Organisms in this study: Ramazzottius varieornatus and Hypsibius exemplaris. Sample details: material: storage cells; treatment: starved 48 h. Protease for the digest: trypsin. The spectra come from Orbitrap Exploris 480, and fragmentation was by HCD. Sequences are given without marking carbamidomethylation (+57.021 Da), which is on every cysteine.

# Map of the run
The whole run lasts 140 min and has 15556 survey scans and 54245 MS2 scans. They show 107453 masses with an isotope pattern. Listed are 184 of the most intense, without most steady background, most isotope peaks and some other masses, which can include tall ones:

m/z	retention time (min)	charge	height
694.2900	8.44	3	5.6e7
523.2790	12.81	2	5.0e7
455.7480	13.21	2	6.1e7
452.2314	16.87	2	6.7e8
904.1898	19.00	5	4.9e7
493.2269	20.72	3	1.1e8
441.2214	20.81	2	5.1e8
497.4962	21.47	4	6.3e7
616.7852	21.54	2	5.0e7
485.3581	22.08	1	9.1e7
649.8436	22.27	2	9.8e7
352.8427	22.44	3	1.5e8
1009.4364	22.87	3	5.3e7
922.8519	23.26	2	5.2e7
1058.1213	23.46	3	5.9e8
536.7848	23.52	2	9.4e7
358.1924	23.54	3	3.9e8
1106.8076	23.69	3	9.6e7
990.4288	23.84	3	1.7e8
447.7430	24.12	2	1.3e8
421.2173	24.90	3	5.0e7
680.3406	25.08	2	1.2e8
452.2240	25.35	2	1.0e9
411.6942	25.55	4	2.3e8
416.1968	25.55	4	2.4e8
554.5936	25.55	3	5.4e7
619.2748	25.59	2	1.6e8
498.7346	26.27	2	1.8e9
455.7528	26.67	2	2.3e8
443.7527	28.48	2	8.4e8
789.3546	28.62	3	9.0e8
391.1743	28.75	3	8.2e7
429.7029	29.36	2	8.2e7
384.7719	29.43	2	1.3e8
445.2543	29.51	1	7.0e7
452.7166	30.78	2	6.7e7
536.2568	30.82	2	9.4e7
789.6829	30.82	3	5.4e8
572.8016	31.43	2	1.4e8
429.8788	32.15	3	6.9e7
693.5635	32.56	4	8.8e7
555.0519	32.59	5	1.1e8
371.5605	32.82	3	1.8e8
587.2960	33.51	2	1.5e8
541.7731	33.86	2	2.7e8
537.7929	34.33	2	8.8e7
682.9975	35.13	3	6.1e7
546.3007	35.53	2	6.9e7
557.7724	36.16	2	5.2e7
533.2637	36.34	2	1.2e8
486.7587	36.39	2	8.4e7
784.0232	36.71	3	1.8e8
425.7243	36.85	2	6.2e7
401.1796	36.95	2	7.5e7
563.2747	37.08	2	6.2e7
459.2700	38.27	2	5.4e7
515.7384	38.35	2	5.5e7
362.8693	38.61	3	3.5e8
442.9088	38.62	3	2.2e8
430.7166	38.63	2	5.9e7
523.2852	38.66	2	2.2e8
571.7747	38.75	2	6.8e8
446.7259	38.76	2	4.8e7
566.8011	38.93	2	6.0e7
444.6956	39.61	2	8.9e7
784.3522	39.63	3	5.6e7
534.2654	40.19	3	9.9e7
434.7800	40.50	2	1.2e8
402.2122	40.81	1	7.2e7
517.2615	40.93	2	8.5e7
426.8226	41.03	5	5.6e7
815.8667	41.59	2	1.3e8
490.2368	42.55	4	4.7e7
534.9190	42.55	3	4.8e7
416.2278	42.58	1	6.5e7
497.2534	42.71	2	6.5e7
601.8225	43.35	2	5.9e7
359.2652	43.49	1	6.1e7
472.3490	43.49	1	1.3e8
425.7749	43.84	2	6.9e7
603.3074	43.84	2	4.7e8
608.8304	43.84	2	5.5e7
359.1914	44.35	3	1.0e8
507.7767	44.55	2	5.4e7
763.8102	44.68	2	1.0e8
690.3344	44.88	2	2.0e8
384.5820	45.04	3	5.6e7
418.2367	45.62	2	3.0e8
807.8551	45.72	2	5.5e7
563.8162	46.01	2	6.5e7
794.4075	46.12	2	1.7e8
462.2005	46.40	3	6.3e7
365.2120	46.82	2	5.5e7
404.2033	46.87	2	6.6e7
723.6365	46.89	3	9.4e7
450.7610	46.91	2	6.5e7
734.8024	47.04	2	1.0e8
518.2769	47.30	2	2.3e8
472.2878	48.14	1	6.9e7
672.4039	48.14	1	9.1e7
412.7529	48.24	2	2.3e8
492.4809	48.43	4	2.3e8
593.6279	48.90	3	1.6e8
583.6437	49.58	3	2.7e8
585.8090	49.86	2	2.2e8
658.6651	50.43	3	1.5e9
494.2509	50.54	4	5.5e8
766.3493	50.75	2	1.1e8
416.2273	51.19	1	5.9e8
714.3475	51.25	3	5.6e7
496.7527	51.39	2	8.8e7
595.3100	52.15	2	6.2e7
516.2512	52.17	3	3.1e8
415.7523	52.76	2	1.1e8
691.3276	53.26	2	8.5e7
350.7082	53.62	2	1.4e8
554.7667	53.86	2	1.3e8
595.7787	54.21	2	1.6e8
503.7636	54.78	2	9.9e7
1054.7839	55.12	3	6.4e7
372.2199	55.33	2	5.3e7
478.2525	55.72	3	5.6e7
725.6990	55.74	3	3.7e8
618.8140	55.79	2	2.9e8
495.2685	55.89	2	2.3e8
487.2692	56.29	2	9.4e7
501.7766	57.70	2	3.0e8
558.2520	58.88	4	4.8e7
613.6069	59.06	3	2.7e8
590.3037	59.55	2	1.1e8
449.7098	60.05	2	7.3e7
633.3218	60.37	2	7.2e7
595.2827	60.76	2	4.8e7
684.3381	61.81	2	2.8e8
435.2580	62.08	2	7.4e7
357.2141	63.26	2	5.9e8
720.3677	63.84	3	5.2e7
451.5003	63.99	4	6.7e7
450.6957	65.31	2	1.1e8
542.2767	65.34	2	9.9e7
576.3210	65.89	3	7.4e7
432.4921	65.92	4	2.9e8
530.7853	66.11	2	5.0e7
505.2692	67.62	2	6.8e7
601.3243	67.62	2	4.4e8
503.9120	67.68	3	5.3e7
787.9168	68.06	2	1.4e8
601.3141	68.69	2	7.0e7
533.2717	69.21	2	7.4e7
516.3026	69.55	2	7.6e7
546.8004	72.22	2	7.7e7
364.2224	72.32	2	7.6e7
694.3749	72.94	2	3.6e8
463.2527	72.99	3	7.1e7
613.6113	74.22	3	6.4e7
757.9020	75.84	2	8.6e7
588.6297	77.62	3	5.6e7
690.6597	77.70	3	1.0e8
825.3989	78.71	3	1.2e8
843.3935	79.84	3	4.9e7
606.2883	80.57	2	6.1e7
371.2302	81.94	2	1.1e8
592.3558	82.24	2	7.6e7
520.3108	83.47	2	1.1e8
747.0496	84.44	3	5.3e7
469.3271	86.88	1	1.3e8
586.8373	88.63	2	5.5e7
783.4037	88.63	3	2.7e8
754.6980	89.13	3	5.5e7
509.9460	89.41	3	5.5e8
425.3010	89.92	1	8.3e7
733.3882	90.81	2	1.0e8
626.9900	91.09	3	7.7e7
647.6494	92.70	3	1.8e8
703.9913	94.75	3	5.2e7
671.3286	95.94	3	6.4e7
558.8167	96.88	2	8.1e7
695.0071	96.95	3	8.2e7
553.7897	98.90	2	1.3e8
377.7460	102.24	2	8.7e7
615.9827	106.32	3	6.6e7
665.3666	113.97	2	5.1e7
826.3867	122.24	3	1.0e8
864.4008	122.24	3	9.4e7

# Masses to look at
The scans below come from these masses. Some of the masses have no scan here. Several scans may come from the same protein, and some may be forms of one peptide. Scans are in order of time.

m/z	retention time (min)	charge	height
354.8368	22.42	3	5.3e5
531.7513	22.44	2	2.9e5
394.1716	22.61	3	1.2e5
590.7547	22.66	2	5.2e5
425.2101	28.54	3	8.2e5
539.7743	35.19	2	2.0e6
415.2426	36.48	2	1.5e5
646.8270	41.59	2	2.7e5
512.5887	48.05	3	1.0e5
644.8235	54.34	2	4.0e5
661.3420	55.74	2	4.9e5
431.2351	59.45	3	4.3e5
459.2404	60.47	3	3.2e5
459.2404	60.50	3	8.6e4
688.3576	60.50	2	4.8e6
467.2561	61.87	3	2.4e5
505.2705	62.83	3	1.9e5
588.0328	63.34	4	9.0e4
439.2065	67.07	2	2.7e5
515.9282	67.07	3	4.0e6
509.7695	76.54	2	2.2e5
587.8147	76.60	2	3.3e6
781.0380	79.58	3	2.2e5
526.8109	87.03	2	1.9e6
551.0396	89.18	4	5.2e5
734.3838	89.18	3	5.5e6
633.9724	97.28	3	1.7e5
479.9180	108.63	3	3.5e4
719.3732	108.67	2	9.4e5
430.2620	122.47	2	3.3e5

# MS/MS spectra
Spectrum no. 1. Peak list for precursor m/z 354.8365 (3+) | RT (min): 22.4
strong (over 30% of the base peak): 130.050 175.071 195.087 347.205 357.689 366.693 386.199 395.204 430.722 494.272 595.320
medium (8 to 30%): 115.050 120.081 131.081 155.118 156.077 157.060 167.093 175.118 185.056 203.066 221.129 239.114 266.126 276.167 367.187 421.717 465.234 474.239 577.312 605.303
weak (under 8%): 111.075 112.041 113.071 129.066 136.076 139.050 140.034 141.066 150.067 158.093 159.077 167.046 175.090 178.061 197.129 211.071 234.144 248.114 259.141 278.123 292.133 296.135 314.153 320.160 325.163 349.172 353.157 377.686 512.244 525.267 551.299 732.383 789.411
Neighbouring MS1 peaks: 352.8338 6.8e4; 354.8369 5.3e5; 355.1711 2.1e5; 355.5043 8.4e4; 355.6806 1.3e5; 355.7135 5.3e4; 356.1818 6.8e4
Rank 1: DSAGHTFATR
Conf.: high, 99%
Alternative assignments: none close
Source protein: 40S ribosomal protein S4 (RvY_03959-1, A0A1D1UZ68)
Assignments:
120.081,imm F
129.066,AG internal
131.081,SA-CO internal
141.066,SA-H2O internal
158.093,y1-NH3
159.077,SA internal
167.093,GH-CO internal
175.071,a2
175.118,y1
185.056,b2-H2O
195.087,GH internal
203.066,b2
239.114,HT internal
259.141,y2-NH3
266.126,AGH internal
276.167,y2
278.123,GHT-H2O internal
296.135,GHT internal
320.160,TFA internal
347.205,y3
353.157,SAGH internal
357.689,y6-H2O^2+
366.693,y6^2+
386.199,y7-H2O^2+
395.204,y7^2+
421.717,y8-H2O^2+
430.722,y8^2+
465.234,y9-H2O^2+
474.239,y9^2+
494.272,y4
577.312,y5-H2O
595.320,y5
732.383,y6

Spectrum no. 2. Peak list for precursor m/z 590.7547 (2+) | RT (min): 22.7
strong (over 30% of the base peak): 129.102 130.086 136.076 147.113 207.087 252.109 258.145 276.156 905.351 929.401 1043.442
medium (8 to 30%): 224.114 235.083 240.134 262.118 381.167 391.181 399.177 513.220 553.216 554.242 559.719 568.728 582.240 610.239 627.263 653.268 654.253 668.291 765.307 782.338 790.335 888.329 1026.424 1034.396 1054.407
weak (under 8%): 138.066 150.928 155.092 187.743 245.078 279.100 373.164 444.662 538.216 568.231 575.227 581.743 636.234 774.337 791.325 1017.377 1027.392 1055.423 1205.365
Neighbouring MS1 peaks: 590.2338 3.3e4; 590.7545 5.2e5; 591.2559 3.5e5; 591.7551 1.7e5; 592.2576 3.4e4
Rank 1: HNFNNYDEK
Conf.: high, 99%
Alternative assignments: none close
Source protein: Metalloendopeptidase (RvY_10349-1, A0A1D1VLH8)
Assignments:
129.102,y1-H2O
130.086,y1-NH3
136.076,imm Y
147.113,y1
224.114,a2
235.083,b2-NH3
245.078,DE internal
252.109,b2
258.145,y2-H2O
262.118,NF internal
276.156,y2
381.167,b3-H2O
391.181,y3
399.177,b3
513.220,b4
554.242,y4
581.743,precursor-H2O^2+
582.240,precursor-NH3^2+
610.239,b5-NH3
627.263,b5
668.291,y5
765.307,y6-NH3
782.338,y6
888.329,b7-NH3
905.351,b7
929.401,y7
1017.377,b8-NH3
1026.424,y8-NH3
1034.396,b8
1043.442,y8

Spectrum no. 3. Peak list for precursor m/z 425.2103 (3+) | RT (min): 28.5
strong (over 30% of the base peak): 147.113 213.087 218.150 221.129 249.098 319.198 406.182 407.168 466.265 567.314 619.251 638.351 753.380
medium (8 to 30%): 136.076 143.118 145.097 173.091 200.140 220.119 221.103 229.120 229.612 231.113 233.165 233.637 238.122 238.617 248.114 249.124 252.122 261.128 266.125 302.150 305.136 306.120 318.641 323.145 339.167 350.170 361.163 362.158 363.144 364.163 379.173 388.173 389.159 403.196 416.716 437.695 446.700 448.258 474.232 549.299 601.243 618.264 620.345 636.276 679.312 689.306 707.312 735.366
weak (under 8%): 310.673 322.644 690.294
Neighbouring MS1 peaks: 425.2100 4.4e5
Rank 1: QHGTPDATFTAK
Conf.: high, 99%
Alternative assignments: none close
Source protein: Chitin-binding type-2 domain-containing protein (RvY_00262, A0A1D1UFV4)
Assignments:
145.097,AT-CO internal
147.113,y1
173.091,AT internal
200.140,y2-H2O
213.087,PD internal
218.150,y2
221.129,TF-CO internal
231.113,TF-H2O internal
233.637,y4^2+
248.114,b2-H2O
249.098,b2-NH3
249.124,TF internal
252.122,b5-H2O^2+
261.128,b5^2+
266.125,b2
305.136,b3-H2O
306.120,b3-NH3
310.673,y6-H2O^2+
318.641,b6^2+
319.198,y3
323.145,b3
350.170,TFT internal
406.182,b4-H2O
407.168,b4-NH3
416.716,y8-H2O^2+
448.258,y4-H2O
466.265,y4
549.299,y5-H2O
567.314,y5
618.264,b6-H2O
619.251,b6-NH3
620.345,y6-H2O
636.276,b6
638.351,y6
679.312,a7
689.306,b7-H2O
707.312,b7
735.366,y7-H2O
753.380,y7

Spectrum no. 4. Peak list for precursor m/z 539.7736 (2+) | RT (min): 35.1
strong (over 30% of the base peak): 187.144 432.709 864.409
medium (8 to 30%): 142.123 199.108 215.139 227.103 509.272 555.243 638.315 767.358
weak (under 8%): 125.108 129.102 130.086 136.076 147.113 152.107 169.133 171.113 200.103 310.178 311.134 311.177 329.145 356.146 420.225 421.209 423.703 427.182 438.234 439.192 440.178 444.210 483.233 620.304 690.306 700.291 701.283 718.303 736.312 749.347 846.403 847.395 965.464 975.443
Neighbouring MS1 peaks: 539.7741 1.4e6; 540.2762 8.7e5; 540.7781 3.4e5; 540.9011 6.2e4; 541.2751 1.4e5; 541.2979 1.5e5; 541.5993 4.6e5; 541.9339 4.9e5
Rank 1: ITPEEAQYK
Conf.: high, 99%
Alternative assignments: none close
Source protein: 40S ribosomal protein S4 (RvY_03959-1, A0A1D1UZ68)
Assignments:
129.102,y1-H2O
130.086,y1-NH3
136.076,imm Y
147.113,y1
171.113,TP-CO internal
187.144,a2
199.108,TP internal
200.103,AQ internal
215.139,b2
227.103,PE internal
310.178,y2
311.134,EAQ-H2O internal
329.145,EAQ internal
356.146,PEE internal
420.225,y3-H2O
421.209,y3-NH3
423.703,y7-H2O^2+
427.182,PEEA internal
432.709,y7^2+
438.234,y3
483.233,y8^2+
509.272,y4
555.243,PEEAQ internal
620.304,y5-H2O
638.315,y5
718.303,PEEAQY internal
749.347,y6-H2O
767.358,y6
846.403,y7-H2O
864.409,y7
965.464,y8

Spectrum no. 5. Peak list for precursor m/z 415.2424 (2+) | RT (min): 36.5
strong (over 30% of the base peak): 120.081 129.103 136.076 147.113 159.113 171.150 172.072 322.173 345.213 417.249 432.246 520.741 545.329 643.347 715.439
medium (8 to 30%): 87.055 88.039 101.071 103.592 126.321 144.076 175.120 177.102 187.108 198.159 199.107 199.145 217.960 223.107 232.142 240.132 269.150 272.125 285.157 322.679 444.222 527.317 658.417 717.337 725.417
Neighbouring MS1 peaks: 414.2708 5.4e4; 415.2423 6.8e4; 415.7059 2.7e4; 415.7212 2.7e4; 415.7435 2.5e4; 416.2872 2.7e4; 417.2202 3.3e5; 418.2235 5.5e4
Rank 1: NGILSPTK
Conf.: fairly high, 95%
Alternative assignments: none close
Source protein: Metalloendopeptidase (RvY_10349-1, A0A1D1VLH8)
Assignments:
87.055,a1
129.103,y1-H2O
144.076,a2
147.113,y1
172.072,b2
285.157,b3
345.213,y3
432.246,y4
527.317,y5-H2O
545.329,y5
658.417,y6
715.439,y7

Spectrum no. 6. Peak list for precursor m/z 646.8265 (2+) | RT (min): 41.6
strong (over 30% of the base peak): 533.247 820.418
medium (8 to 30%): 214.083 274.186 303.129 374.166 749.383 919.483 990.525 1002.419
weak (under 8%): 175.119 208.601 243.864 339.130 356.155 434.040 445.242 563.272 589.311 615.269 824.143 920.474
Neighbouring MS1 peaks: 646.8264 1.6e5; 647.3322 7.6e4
Rank 1: SSGAAVASVSSDVR
Conf.: high, 99%
Alternative assignments: none close
Source protein: ZP domain-containing protein (RvY_02936-1, A0A1D1UPT5)
Assignments:
175.119,y1
214.083,b3-H2O
274.186,y2
303.129,b4
356.155,b5-H2O
374.166,b5
563.272,y5
749.383,y7
820.418,y8
919.483,y9
990.525,y10

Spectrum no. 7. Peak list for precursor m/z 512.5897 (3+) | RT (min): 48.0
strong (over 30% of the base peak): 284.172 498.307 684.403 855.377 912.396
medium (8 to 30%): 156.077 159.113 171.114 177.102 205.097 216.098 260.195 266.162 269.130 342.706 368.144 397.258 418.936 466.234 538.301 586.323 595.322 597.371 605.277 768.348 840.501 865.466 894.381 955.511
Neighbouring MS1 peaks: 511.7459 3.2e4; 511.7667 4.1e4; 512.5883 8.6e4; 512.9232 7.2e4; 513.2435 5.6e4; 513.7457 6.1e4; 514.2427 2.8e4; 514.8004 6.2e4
Rank 1: FGQTM(ox)DGVSVTIHK
Conf.: high, 99%
Alternative assignments: none close
Source protein: Alpha/beta hydrolase fold-3 domain-containing protein (RvY_02258-1, A0A1D1UR53)
Assignments:
177.102,a2
205.097,b2
266.162,y2-H2O
284.172,y2
342.706,y6^2+
397.258,y3
498.307,y4
597.371,y5
684.403,y6
840.501,y8
955.511,y9

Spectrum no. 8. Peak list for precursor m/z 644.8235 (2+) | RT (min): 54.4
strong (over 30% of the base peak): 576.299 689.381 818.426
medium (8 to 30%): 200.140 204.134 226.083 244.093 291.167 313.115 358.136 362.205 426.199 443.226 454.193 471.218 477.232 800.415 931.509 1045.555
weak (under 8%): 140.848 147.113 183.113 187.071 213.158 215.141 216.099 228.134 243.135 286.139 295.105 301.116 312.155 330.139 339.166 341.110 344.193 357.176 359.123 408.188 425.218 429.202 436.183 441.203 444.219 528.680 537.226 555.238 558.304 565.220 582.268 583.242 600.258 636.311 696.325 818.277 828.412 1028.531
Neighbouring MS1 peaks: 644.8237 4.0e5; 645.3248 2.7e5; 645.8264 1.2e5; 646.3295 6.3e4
Rank 1: GGENIEIVDASGK
Conf.: high, 99%
Alternative assignments: none close
Source protein: dihydropyrimidinase (RvY_19294-1, A0A1D1WA05)
Assignments:
147.113,y1
187.071,GE internal
200.140,NI-CO internal
204.134,y2
213.158,IV internal
215.141,IE-CO internal
216.099,a3
226.083,b3-H2O
228.134,NI internal
243.135,IE internal
244.093,b3
286.139,VDA internal
291.167,y3
301.116,GEN internal
330.139,a4
339.166,ENI-H2O internal
341.110,b4-NH3
344.193,y4-H2O
357.176,ENI internal
358.136,b4
362.205,y4
443.226,a5
454.193,b5-NH3
471.218,b5
477.232,y5
576.299,y6
583.242,b6-NH3
600.258,b6
636.311,precursor-NH3^2+
689.381,y7
696.325,b7-NH3
800.415,y8-H2O
818.426,y8
931.509,y9
1028.531,y10-NH3
1045.555,y10

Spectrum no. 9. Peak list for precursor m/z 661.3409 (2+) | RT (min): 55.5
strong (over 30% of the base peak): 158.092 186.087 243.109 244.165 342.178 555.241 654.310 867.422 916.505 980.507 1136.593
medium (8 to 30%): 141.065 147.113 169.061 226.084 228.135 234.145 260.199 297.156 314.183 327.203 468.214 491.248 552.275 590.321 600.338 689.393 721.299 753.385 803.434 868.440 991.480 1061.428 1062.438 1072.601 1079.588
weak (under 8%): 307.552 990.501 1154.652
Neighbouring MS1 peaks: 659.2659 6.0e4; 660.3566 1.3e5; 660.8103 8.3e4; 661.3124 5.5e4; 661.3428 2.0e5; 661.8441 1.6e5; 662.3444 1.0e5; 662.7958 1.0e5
Rank 1: NAGVLNVVSSM(ox)SK
Conf.: high, 99%
Alternative assignments: none close
Source protein: ZP domain-containing protein (RvY_02936-1, A0A1D1UPT5)
Assignments:
147.113,y1
158.092,a2
169.061,b2-NH3
186.087,b2
226.084,b3-NH3
228.135,LN internal
234.145,y2
243.109,b3
314.183,a4
327.203,VLN internal
342.178,b4
468.214,y4
491.248,y5-CH4SO
552.275,b6-NH3
555.241,y5
654.310,y6
753.385,y7
867.422,y8
916.505,y9-CH4SO
980.507,y9
1072.601,y11-CH4SO
1079.588,y10
1136.593,y11

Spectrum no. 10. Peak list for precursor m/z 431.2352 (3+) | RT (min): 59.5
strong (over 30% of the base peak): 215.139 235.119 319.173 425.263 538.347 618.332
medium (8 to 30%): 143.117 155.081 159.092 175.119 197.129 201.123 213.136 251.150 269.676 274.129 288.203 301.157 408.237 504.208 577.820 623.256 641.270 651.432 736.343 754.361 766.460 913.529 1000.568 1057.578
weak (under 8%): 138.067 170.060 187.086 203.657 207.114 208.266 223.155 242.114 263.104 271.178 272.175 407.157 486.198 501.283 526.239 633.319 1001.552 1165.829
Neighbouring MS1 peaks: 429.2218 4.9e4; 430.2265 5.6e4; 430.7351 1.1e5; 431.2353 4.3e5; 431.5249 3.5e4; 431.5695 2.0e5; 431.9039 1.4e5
Rank 1: HPGSFDIIHIR
Conf.: high, 99%
Alternative assignments: none close
Source protein: 40S ribosomal protein S4 (RvY_03959-1, A0A1D1UZ68)
Assignments:
155.081,PG internal
175.119,y1
213.136,y3^2+
223.155,IH-CO internal
235.119,b2
242.114,PGS internal
251.150,IH internal
263.104,FD internal
269.676,y4^2+
271.178,y2-NH3
274.129,b3-H2O
288.203,y2
407.157,GSFD internal
408.237,y3-NH3
425.263,y3
504.208,PGSFD internal
526.239,b5
538.347,y4
577.820,y10^2+
623.256,b6-H2O
641.270,b6
651.432,y5
736.343,b7-H2O
754.361,b7
766.460,y6
913.529,y7
1000.568,y8
1057.578,y9

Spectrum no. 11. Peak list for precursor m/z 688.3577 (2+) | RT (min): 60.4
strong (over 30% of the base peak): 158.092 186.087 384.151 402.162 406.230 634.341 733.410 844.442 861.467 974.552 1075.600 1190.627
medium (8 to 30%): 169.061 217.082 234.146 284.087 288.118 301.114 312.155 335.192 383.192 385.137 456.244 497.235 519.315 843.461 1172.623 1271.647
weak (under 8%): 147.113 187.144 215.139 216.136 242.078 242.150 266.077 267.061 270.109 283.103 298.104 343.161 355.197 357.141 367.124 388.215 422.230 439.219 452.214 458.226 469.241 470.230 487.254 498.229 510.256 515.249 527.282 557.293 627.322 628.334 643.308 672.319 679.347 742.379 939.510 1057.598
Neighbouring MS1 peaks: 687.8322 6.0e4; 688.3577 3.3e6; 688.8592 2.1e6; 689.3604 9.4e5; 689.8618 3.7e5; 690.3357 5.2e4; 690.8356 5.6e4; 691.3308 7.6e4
Rank 1: NADTIQVDIATSK
Conf.: high, 99%
Alternative assignments: none close
Source protein: 40S ribosomal protein S4 (RvY_03959-1, A0A1D1UZ68)
Assignments:
147.113,y1
158.092,a2
169.061,b2-NH3
186.087,b2
187.144,TI-CO internal
215.139,TI internal
216.136,y2-H2O
217.082,DT internal
234.146,y2
242.150,IQ internal
270.109,ADT-H2O internal
283.103,b3-H2O
284.087,b3-NH3
288.118,ADT internal
301.114,b3
335.192,y3
343.161,QVD internal
384.151,b4-H2O
385.137,b4-NH3
388.215,y4-H2O
402.162,b4
406.230,y4
422.230,y8-H2O^2+
456.244,IQVD internal
458.226,DTIQ internal
487.254,a5
497.235,b5-H2O
515.249,b5
519.315,y5
634.341,y6
643.308,b6
679.347,precursor-H2O^2+
733.410,y7
742.379,b7
843.461,y8-H2O
844.442,y8-NH3
861.467,y8
974.552,y9
1057.598,y10-H2O
1075.600,y10
1172.623,y11-H2O
1190.627,y11

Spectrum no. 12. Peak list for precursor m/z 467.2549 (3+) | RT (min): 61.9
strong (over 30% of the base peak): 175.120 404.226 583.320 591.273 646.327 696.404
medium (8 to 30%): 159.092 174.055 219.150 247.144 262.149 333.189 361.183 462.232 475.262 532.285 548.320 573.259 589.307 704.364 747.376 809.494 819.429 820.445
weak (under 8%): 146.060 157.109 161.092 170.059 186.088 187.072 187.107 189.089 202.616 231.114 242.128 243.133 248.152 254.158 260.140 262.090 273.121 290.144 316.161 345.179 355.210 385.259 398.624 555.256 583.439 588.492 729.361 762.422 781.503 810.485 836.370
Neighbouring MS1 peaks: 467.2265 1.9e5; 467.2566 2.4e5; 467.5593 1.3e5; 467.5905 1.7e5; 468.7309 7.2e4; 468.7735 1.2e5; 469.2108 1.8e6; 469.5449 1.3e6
Rank 1: RPTLDIIETADR
Conf.: high, 99%
Alternative assignments: none close
Source protein: FAS1 domain-containing protein (RvY_15007-1, A0A1D1VUR5)
Assignments:
157.109,y1-H2O
175.120,y1
187.072,AD internal
243.133,IE internal
254.158,b2
273.121,y2-NH3
290.144,y2
355.210,b3
361.183,y3
462.232,y4
573.259,y5-H2O
583.320,b5
591.273,y5
696.404,b6
704.364,y6
809.494,b7

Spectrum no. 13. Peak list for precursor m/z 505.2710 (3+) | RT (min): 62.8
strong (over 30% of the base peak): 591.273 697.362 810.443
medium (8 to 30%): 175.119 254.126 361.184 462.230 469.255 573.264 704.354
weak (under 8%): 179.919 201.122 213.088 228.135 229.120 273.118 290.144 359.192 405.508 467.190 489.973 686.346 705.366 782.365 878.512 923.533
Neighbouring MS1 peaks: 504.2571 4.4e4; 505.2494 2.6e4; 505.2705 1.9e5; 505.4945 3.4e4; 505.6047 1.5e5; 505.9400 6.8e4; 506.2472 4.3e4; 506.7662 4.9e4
Compared with scan 12, the neutral mass is about 114.05 Da heavier. The peaks in common include scan 12's y1, y2, y3, y4, y5 and y6. Moved by the same mass: scan 12's b3 to 469.255 (b4 here), b5 to 697.362 (b6 here), b6 to 810.443 (b7 here), b7 to 923.533 (b8 here).
Rank 1: NRPTLDIIETADR
Conf.: high, 99%
Alternative assignments: none close
Source protein: FAS1 domain-containing protein (RvY_15007-1, A0A1D1VUR5)
Assignments:
175.119,y1
201.122,LD-CO internal
229.120,LD internal
254.126,b2-NH3
273.118,y2-NH3
290.144,y2
361.184,y3
462.230,y4
469.255,b4
573.264,y5-H2O
591.273,y5
686.346,y6-H2O
697.362,b6
704.354,y6
810.443,b7
923.533,b8

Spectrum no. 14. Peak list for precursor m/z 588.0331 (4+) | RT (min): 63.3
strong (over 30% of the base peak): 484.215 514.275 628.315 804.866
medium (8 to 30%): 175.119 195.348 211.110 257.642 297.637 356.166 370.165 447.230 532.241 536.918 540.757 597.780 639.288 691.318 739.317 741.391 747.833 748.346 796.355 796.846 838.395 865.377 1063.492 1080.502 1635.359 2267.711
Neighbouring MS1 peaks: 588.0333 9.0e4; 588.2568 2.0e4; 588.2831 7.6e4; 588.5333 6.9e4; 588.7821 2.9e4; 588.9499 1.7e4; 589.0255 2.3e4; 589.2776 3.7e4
Rank 1: TDRDNHVEINWNNINPNQR
Conf.: high, 99%
Alternative assignments: none close
Source protein: Metalloendopeptidase (RvY_10349-1, A0A1D1VLH8)
Assignments:
175.119,y1
257.642,y4^2+
370.165,b6^2+
484.215,b8^2+
514.275,y4
532.241,b9-NH3^2+
536.918,b13^3+
540.757,b9^2+
597.780,b10^2+
628.315,y5
739.317,b6
741.391,y6
747.833,b12^2+
796.355,b13-NH3^2+
804.866,b13^2+
838.395,b7
1063.492,b9-NH3
1080.502,b9

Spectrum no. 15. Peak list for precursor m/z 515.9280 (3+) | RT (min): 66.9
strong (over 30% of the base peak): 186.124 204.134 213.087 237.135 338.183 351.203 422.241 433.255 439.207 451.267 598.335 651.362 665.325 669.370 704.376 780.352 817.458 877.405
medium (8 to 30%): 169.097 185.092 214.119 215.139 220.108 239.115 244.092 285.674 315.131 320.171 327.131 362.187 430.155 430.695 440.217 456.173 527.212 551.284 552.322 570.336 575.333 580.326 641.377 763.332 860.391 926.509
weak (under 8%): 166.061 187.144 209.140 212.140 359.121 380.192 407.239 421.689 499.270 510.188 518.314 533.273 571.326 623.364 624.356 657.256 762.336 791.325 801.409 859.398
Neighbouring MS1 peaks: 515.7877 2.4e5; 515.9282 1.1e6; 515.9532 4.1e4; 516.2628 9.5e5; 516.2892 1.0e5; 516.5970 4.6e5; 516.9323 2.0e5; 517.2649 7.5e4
Rank 1: VHTLFAPDNEAFGK
Conf.: high, 99%
Alternative assignments: none close
Source protein: FAS1 domain-containing protein (RvY_15007-1, A0A1D1VUR5)
Assignments:
169.097,AP internal
185.092,PD-CO internal
186.124,y2-H2O
187.144,TL-CO internal
204.134,y2
209.140,a2
213.087,PD internal
215.139,TL internal
237.135,b2
239.115,HT internal
244.092,NE internal
315.131,NEA internal
320.171,b3-H2O
327.131,PDN internal
338.183,b3
351.203,y3
359.121,DNE internal
422.241,y4
430.155,DNEA internal
430.695,y8-NH3^2+
433.255,b4-H2O
439.207,y8^2+
451.267,b4
456.173,PDNE internal
499.270,HTLF internal
527.212,PDNEA internal
533.273,y5-H2O
551.284,y5
570.336,a5
580.326,b5-H2O
598.335,b5
641.377,a6
651.362,b6-H2O
665.325,y6
669.370,b6
762.336,y7-H2O
763.332,y7-NH3
780.352,y7
859.398,y8-H2O
877.405,y8

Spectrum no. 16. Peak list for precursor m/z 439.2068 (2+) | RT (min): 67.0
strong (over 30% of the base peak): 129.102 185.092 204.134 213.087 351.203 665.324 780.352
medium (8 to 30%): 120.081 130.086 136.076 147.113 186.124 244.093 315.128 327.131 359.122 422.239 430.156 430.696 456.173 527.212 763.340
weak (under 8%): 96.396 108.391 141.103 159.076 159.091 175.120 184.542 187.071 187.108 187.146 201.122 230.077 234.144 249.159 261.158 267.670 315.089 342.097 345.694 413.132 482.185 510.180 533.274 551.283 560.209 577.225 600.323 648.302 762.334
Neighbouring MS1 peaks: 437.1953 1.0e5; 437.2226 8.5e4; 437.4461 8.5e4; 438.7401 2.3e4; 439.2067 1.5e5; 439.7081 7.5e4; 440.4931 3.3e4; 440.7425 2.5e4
Against scan 15, this peptide measures about 668.36 Da lighter. The two peak together, so the shorter may have broken off the longer in the ion source. Shared peaks include scan 15's y2, y3, y4, y5, y6 and y7.
Rank 1: PDNEAFGK
Conf.: high, 99%
Alternative assignments: none close
Source protein: FAS1 domain-containing protein (RvY_15007-1, A0A1D1VUR5)
Assignments:
120.081,imm F
129.102,y1-H2O
130.086,y1-NH3
147.113,y1
185.092,a2
186.124,y2-H2O
187.108,y2-NH3
204.134,y2
213.087,b2
230.077,DN internal
244.093,NE internal
315.128,NEA internal
327.131,b3
351.203,y3
359.122,DNE internal
422.239,y4
430.156,DNEA internal
430.696,precursor-NH3^2+
456.173,b4
510.180,b5-NH3
527.212,b5
533.274,y5-H2O
551.283,y5
648.302,y6-NH3
665.324,y6
780.352,y7

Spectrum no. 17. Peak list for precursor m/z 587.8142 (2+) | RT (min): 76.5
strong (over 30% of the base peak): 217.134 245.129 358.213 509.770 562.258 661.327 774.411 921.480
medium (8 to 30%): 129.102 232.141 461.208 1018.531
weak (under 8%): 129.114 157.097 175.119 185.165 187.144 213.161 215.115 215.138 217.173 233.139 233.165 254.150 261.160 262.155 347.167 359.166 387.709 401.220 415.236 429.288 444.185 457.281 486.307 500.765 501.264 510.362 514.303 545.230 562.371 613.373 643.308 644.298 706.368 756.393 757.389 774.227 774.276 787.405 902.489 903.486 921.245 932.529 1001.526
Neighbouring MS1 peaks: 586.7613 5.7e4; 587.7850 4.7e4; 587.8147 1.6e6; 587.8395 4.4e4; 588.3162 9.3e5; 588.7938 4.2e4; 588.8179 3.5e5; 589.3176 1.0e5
Rank 1: GVPFLVTNDGR
Conf.: high, 99%
Alternative assignments: none close
Source protein: 40S ribosomal protein S4 (RvY_03959-1, A0A1D1UZ68)
Assignments:
129.102,a2
129.114,imm R
157.097,b2
175.119,y1
185.165,LV-CO internal
213.161,LV internal
215.115,y2-NH3
217.134,PF-CO internal
232.141,y2
233.165,FL-CO internal
245.129,PF internal
254.150,b3
261.160,FL internal
347.167,y3
358.213,PFL internal
387.709,y7^2+
401.220,b4
444.185,y4-NH3
457.281,VPFL internal
461.208,y4
486.307,a5
500.765,y9-H2O^2+
509.770,y9^2+
514.303,b5
545.230,y5-NH3
562.258,y5
613.373,b6
644.298,y6-NH3
661.327,y6
756.393,y7-H2O
757.389,y7-NH3
774.411,y7
921.480,y8
1018.531,y9

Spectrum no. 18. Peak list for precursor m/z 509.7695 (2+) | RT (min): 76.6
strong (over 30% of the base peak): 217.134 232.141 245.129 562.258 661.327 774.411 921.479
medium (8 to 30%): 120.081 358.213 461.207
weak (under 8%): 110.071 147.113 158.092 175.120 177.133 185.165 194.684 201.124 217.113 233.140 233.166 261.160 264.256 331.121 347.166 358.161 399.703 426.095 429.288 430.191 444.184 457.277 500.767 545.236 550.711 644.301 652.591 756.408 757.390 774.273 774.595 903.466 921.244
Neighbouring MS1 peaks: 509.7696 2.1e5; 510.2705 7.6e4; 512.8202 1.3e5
Relative to scan 17, the neutral mass is about 156.09 Da lighter. The peaks in common include that scan's y1, y2, y3, y4, y5, y6, y7 and y8. Shifted by that mass: scan 17's b4 to 245.129 (b2 here), b5 to 358.213 (b3 here), b6 to 457.277 (b4 here).
Rank 1: PFLVTNDGR
Conf.: high, 99%
Alternative assignments: none close
Source protein: 40S ribosomal protein S4 (RvY_03959-1, A0A1D1UZ68)
Assignments:
120.081,imm F
158.092,y1-NH3
175.120,y1
201.124,VT internal
217.134,a2
232.141,y2
233.166,FL-CO internal
245.129,b2
261.160,FL internal
347.166,y3
358.213,b3
429.288,a4
430.191,VTND internal
444.184,y4-NH3
457.277,b4
461.207,y4
500.767,precursor-H2O^2+
545.236,y5-NH3
562.258,y5
644.301,y6-NH3
661.327,y6
757.390,y7-NH3
774.411,y7
903.466,y8-H2O
921.479,y8

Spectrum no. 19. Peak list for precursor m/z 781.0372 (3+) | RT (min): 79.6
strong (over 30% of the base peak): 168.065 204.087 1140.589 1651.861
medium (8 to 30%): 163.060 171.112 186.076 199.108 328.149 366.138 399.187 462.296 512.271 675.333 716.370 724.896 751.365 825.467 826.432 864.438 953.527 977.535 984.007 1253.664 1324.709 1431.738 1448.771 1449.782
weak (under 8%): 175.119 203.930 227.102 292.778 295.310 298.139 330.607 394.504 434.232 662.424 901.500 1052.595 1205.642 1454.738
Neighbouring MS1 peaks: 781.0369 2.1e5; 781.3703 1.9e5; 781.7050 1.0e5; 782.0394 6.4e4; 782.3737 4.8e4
Rank 1: TPEALYLLN(HexNAc2Hex3)STAR
Conf.: fairly high, 90%
Alternative assignments: none close
Source protein: FAS1 domain-containing protein (RvY_15007-1, A0A1D1VUR5)
Assignments:
168.065,HexNAc-2H2O oxonium
171.112,a2
175.119,y1
186.076,HexNAc-H2O oxonium
199.108,b2
204.087,HexNAc oxonium
227.102,PE internal
298.139,PEA internal
328.149,b3
366.138,HexHexNAc oxonium
399.187,b4
434.232,y4
512.271,b5
675.333,b6
724.896,Y0^2+
826.432,Y1^2+
901.500,b8
1448.771,Y0
1449.782,Y0 isotope
1651.861,Y1

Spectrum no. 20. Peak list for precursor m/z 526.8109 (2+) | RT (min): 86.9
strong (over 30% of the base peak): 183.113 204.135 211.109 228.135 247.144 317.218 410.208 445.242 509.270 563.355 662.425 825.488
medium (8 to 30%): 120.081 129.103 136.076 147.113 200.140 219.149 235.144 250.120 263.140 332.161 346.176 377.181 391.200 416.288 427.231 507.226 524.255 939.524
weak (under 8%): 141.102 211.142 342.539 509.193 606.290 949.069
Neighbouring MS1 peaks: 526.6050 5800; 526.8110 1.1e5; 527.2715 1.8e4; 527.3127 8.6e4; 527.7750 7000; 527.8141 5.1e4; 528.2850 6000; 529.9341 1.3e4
Rank 1: LNYVFVIGK
Conf.: high, 99%
Alternative assignments: none close
Source protein: 40S ribosomal protein S4 (RvY_03959-1, A0A1D1UZ68)
Assignments:
120.081,imm F
129.103,y1-H2O
136.076,imm Y
147.113,y1
200.140,a2
204.135,y2
211.109,b2-NH3
219.149,VF-CO internal
228.135,b2
235.144,YV-CO internal
247.144,VF internal
263.140,YV internal
317.218,y3
377.181,NYV internal
391.200,b3
410.208,YVF internal
416.288,y4
524.255,NYVF internal
563.355,y5
662.425,y6
825.488,y7
939.524,y8

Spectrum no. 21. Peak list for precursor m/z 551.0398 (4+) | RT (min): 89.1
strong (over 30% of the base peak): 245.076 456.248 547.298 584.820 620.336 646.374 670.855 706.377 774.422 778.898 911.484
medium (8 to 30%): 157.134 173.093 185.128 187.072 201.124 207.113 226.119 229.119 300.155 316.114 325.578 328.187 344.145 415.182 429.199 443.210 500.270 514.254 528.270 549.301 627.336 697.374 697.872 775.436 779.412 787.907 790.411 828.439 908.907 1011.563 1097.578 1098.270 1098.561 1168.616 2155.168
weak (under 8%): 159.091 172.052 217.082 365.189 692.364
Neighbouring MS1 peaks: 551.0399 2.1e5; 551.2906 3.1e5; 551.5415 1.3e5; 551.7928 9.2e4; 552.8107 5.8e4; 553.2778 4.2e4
Rank 1: LADEVVYATAASVHQVPFGAR
Conf.: high, 99%
Alternative assignments: none close
Source protein: FAS1 domain-containing protein (RvY_15007-1, A0A1D1VUR5)
Assignments:
157.134,a2
173.093,AT internal
185.128,b2
187.072,AD internal
201.124,EV-CO internal
217.082,DE-CO internal
229.119,EV internal
245.076,DE internal
300.155,b3
316.114,ADE internal
328.187,EVV internal
344.145,DEV internal
415.182,ADEV internal
429.199,b4
456.248,y8^2+
500.270,a5
528.270,b5
547.298,y5
549.301,y10^2+
584.820,y11^2+
620.336,y12^2+
627.336,b6
646.374,y6
670.855,y13^2+
697.374,y14-H2O^2+
697.872,y14-NH3^2+
706.377,y14^2+
774.422,y7
778.898,y15-H2O^2+
787.907,y15^2+
790.411,b7
828.439,y16-H2O^2+
911.484,y8
1097.578,y10
1168.616,y11

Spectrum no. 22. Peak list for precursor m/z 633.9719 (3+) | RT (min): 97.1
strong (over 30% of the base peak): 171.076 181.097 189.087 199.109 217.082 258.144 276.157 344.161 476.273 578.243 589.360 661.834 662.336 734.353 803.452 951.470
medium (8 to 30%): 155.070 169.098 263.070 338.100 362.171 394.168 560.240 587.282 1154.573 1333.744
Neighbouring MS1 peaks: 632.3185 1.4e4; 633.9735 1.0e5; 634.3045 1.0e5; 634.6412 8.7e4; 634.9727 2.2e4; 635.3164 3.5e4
Rank 1: TDPTYPAGFM(ox)DVISIEK
Conf.: fairly high, 90%
Alternative assignments: none close
Source protein: 40S ribosomal protein S4 (RvY_03959-1, A0A1D1UZ68)
Assignments:
169.098,PA internal
181.097,PT-H2O internal
189.087,a2
199.109,PT internal
217.082,b2
258.144,y2-H2O
263.070,M(ox)D internal
276.157,y2
344.161,PTY-H2O internal
362.171,PTY internal
476.273,y4
560.240,b5-H2O
578.243,b5
587.282,PTYPAG internal
589.360,y5
661.834,y12^2+
662.336,y12^2+ isotope
734.353,y13-H2O^2+
803.452,y7
1154.573,y10

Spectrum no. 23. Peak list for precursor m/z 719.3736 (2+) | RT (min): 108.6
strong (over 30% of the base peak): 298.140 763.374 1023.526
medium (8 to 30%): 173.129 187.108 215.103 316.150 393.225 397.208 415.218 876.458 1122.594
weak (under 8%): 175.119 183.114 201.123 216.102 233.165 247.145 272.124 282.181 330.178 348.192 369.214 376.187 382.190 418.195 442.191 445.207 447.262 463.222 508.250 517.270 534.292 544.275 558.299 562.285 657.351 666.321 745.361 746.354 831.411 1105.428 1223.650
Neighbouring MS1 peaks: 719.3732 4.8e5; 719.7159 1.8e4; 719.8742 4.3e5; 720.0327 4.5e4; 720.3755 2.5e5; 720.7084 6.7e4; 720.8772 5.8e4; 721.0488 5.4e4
Rank 1: DVTVFIPSADAFR
Conf.: high, 99%
Alternative assignments: none close
Source protein: FAS1 domain-containing protein (RvY_15007-1, A0A1D1VUR5)
Assignments:
173.129,VT-CO internal
175.119,y1
183.114,VT-H2O internal
187.108,a2
201.123,VT internal
215.103,b2
247.145,VF internal
298.140,b3-H2O
316.150,b3
330.178,TVF-H2O internal
348.192,TVF internal
369.214,IPSA internal
382.190,y7^2+
393.225,y3
397.208,b4-H2O
415.218,b4
442.191,PSADA internal
447.262,VTVF internal
508.250,y4
534.292,a5
544.275,b5-H2O
562.285,b5
666.321,y6
745.361,y7-H2O
746.354,y7-NH3
763.374,y7
876.458,y8
1023.526,y9
1122.594,y10
1223.650,y11

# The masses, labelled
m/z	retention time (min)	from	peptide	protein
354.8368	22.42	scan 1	DSAGHTFATR	40S ribosomal protein S4 (A0A1D1UZ68)
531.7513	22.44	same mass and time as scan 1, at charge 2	DSAGHTFATR	40S ribosomal protein S4 (A0A1D1UZ68)
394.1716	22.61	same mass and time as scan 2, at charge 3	HNFNNYDEK	Metalloendopeptidase (A0A1D1VLH8)
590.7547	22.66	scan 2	HNFNNYDEK	Metalloendopeptidase (A0A1D1VLH8)
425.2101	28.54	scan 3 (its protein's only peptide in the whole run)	QHGTPDATFTAK	Chitin-binding type-2 domain-containing protein (A0A1D1UFV4) (rests on one peptide)
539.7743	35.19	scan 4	ITPEEAQYK	40S ribosomal protein S4 (A0A1D1UZ68)
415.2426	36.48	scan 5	NGILSPTK	Metalloendopeptidase (A0A1D1VLH8)
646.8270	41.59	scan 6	SSGAAVASVSSDVR	ZP domain-containing protein (A0A1D1UPT5)
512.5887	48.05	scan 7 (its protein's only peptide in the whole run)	FGQTM(ox)DGVSVTIHK	Alpha/beta hydrolase fold-3 domain-containing protein (A0A1D1UR53) (rests on one peptide)
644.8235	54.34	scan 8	GGENIEIVDASGK	dihydropyrimidinase (A0A1D1WA05)
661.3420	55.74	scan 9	NAGVLNVVSSM(ox)SK	ZP domain-containing protein (A0A1D1UPT5)
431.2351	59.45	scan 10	HPGSFDIIHIR	40S ribosomal protein S4 (A0A1D1UZ68)
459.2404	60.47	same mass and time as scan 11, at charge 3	NADTIQVDIATSK	40S ribosomal protein S4 (A0A1D1UZ68)
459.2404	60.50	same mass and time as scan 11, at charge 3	NADTIQVDIATSK	40S ribosomal protein S4 (A0A1D1UZ68)
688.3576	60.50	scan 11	NADTIQVDIATSK	40S ribosomal protein S4 (A0A1D1UZ68)
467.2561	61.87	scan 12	RPTLDIIETADR	FAS1 domain-containing protein (A0A1D1VUR5)
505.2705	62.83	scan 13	NRPTLDIIETADR	FAS1 domain-containing protein (A0A1D1VUR5)
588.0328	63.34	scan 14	TDRDNHVEINWNNINPNQR	Metalloendopeptidase (A0A1D1VLH8)
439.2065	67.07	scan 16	PDNEAFGK	FAS1 domain-containing protein (A0A1D1VUR5)
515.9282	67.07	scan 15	VHTLFAPDNEAFGK	FAS1 domain-containing protein (A0A1D1VUR5)
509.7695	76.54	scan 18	PFLVTNDGR	40S ribosomal protein S4 (A0A1D1UZ68)
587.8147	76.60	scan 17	GVPFLVTNDGR	40S ribosomal protein S4 (A0A1D1UZ68)
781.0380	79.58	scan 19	TPEALYLLN(HexNAc2Hex3)STAR	FAS1 domain-containing protein (A0A1D1VUR5)
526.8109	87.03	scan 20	LNYVFVIGK	40S ribosomal protein S4 (A0A1D1UZ68)
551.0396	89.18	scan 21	LADEVVYATAASVHQVPFGAR	FAS1 domain-containing protein (A0A1D1VUR5)
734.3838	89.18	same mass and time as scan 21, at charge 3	LADEVVYATAASVHQVPFGAR	FAS1 domain-containing protein (A0A1D1VUR5)
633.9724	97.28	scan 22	TDPTYPAGFM(ox)DVISIEK	40S ribosomal protein S4 (A0A1D1UZ68)
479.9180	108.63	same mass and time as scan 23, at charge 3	DVTVFIPSADAFR	FAS1 domain-containing protein (A0A1D1VUR5)
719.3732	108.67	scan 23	DVTVFIPSADAFR	FAS1 domain-containing protein (A0A1D1VUR5)
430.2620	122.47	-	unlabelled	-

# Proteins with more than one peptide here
- Scans 1, 4, 10, 11, 17, 18, 20 and 22: 8 peptides of 40S ribosomal protein S4 (RvY_03959-1, A0A1D1UZ68). These scans cover residues 78-94, 114-122, 135-145, 156-168 and 201-230 of its 264 residues.
- Scans 2, 5 and 14: 3 peptides of Metalloendopeptidase (RvY_10349-1, A0A1D1VLH8). These scans cover residues 58-65 and 172-199 of its 281 residues.
- Scans 6 and 9: 2 peptides of ZP domain-containing protein (RvY_02936-1, A0A1D1UPT5). These scans cover residues 539-552 and 599-611 of its 804 residues.
- Scans 12, 13, 15, 16, 19, 21 and 23: 7 peptides of FAS1 domain-containing protein (RvY_15007-1, A0A1D1VUR5). These scans cover residues 35-47, 72-84, 119-139 and 207-233 of its 331 residues.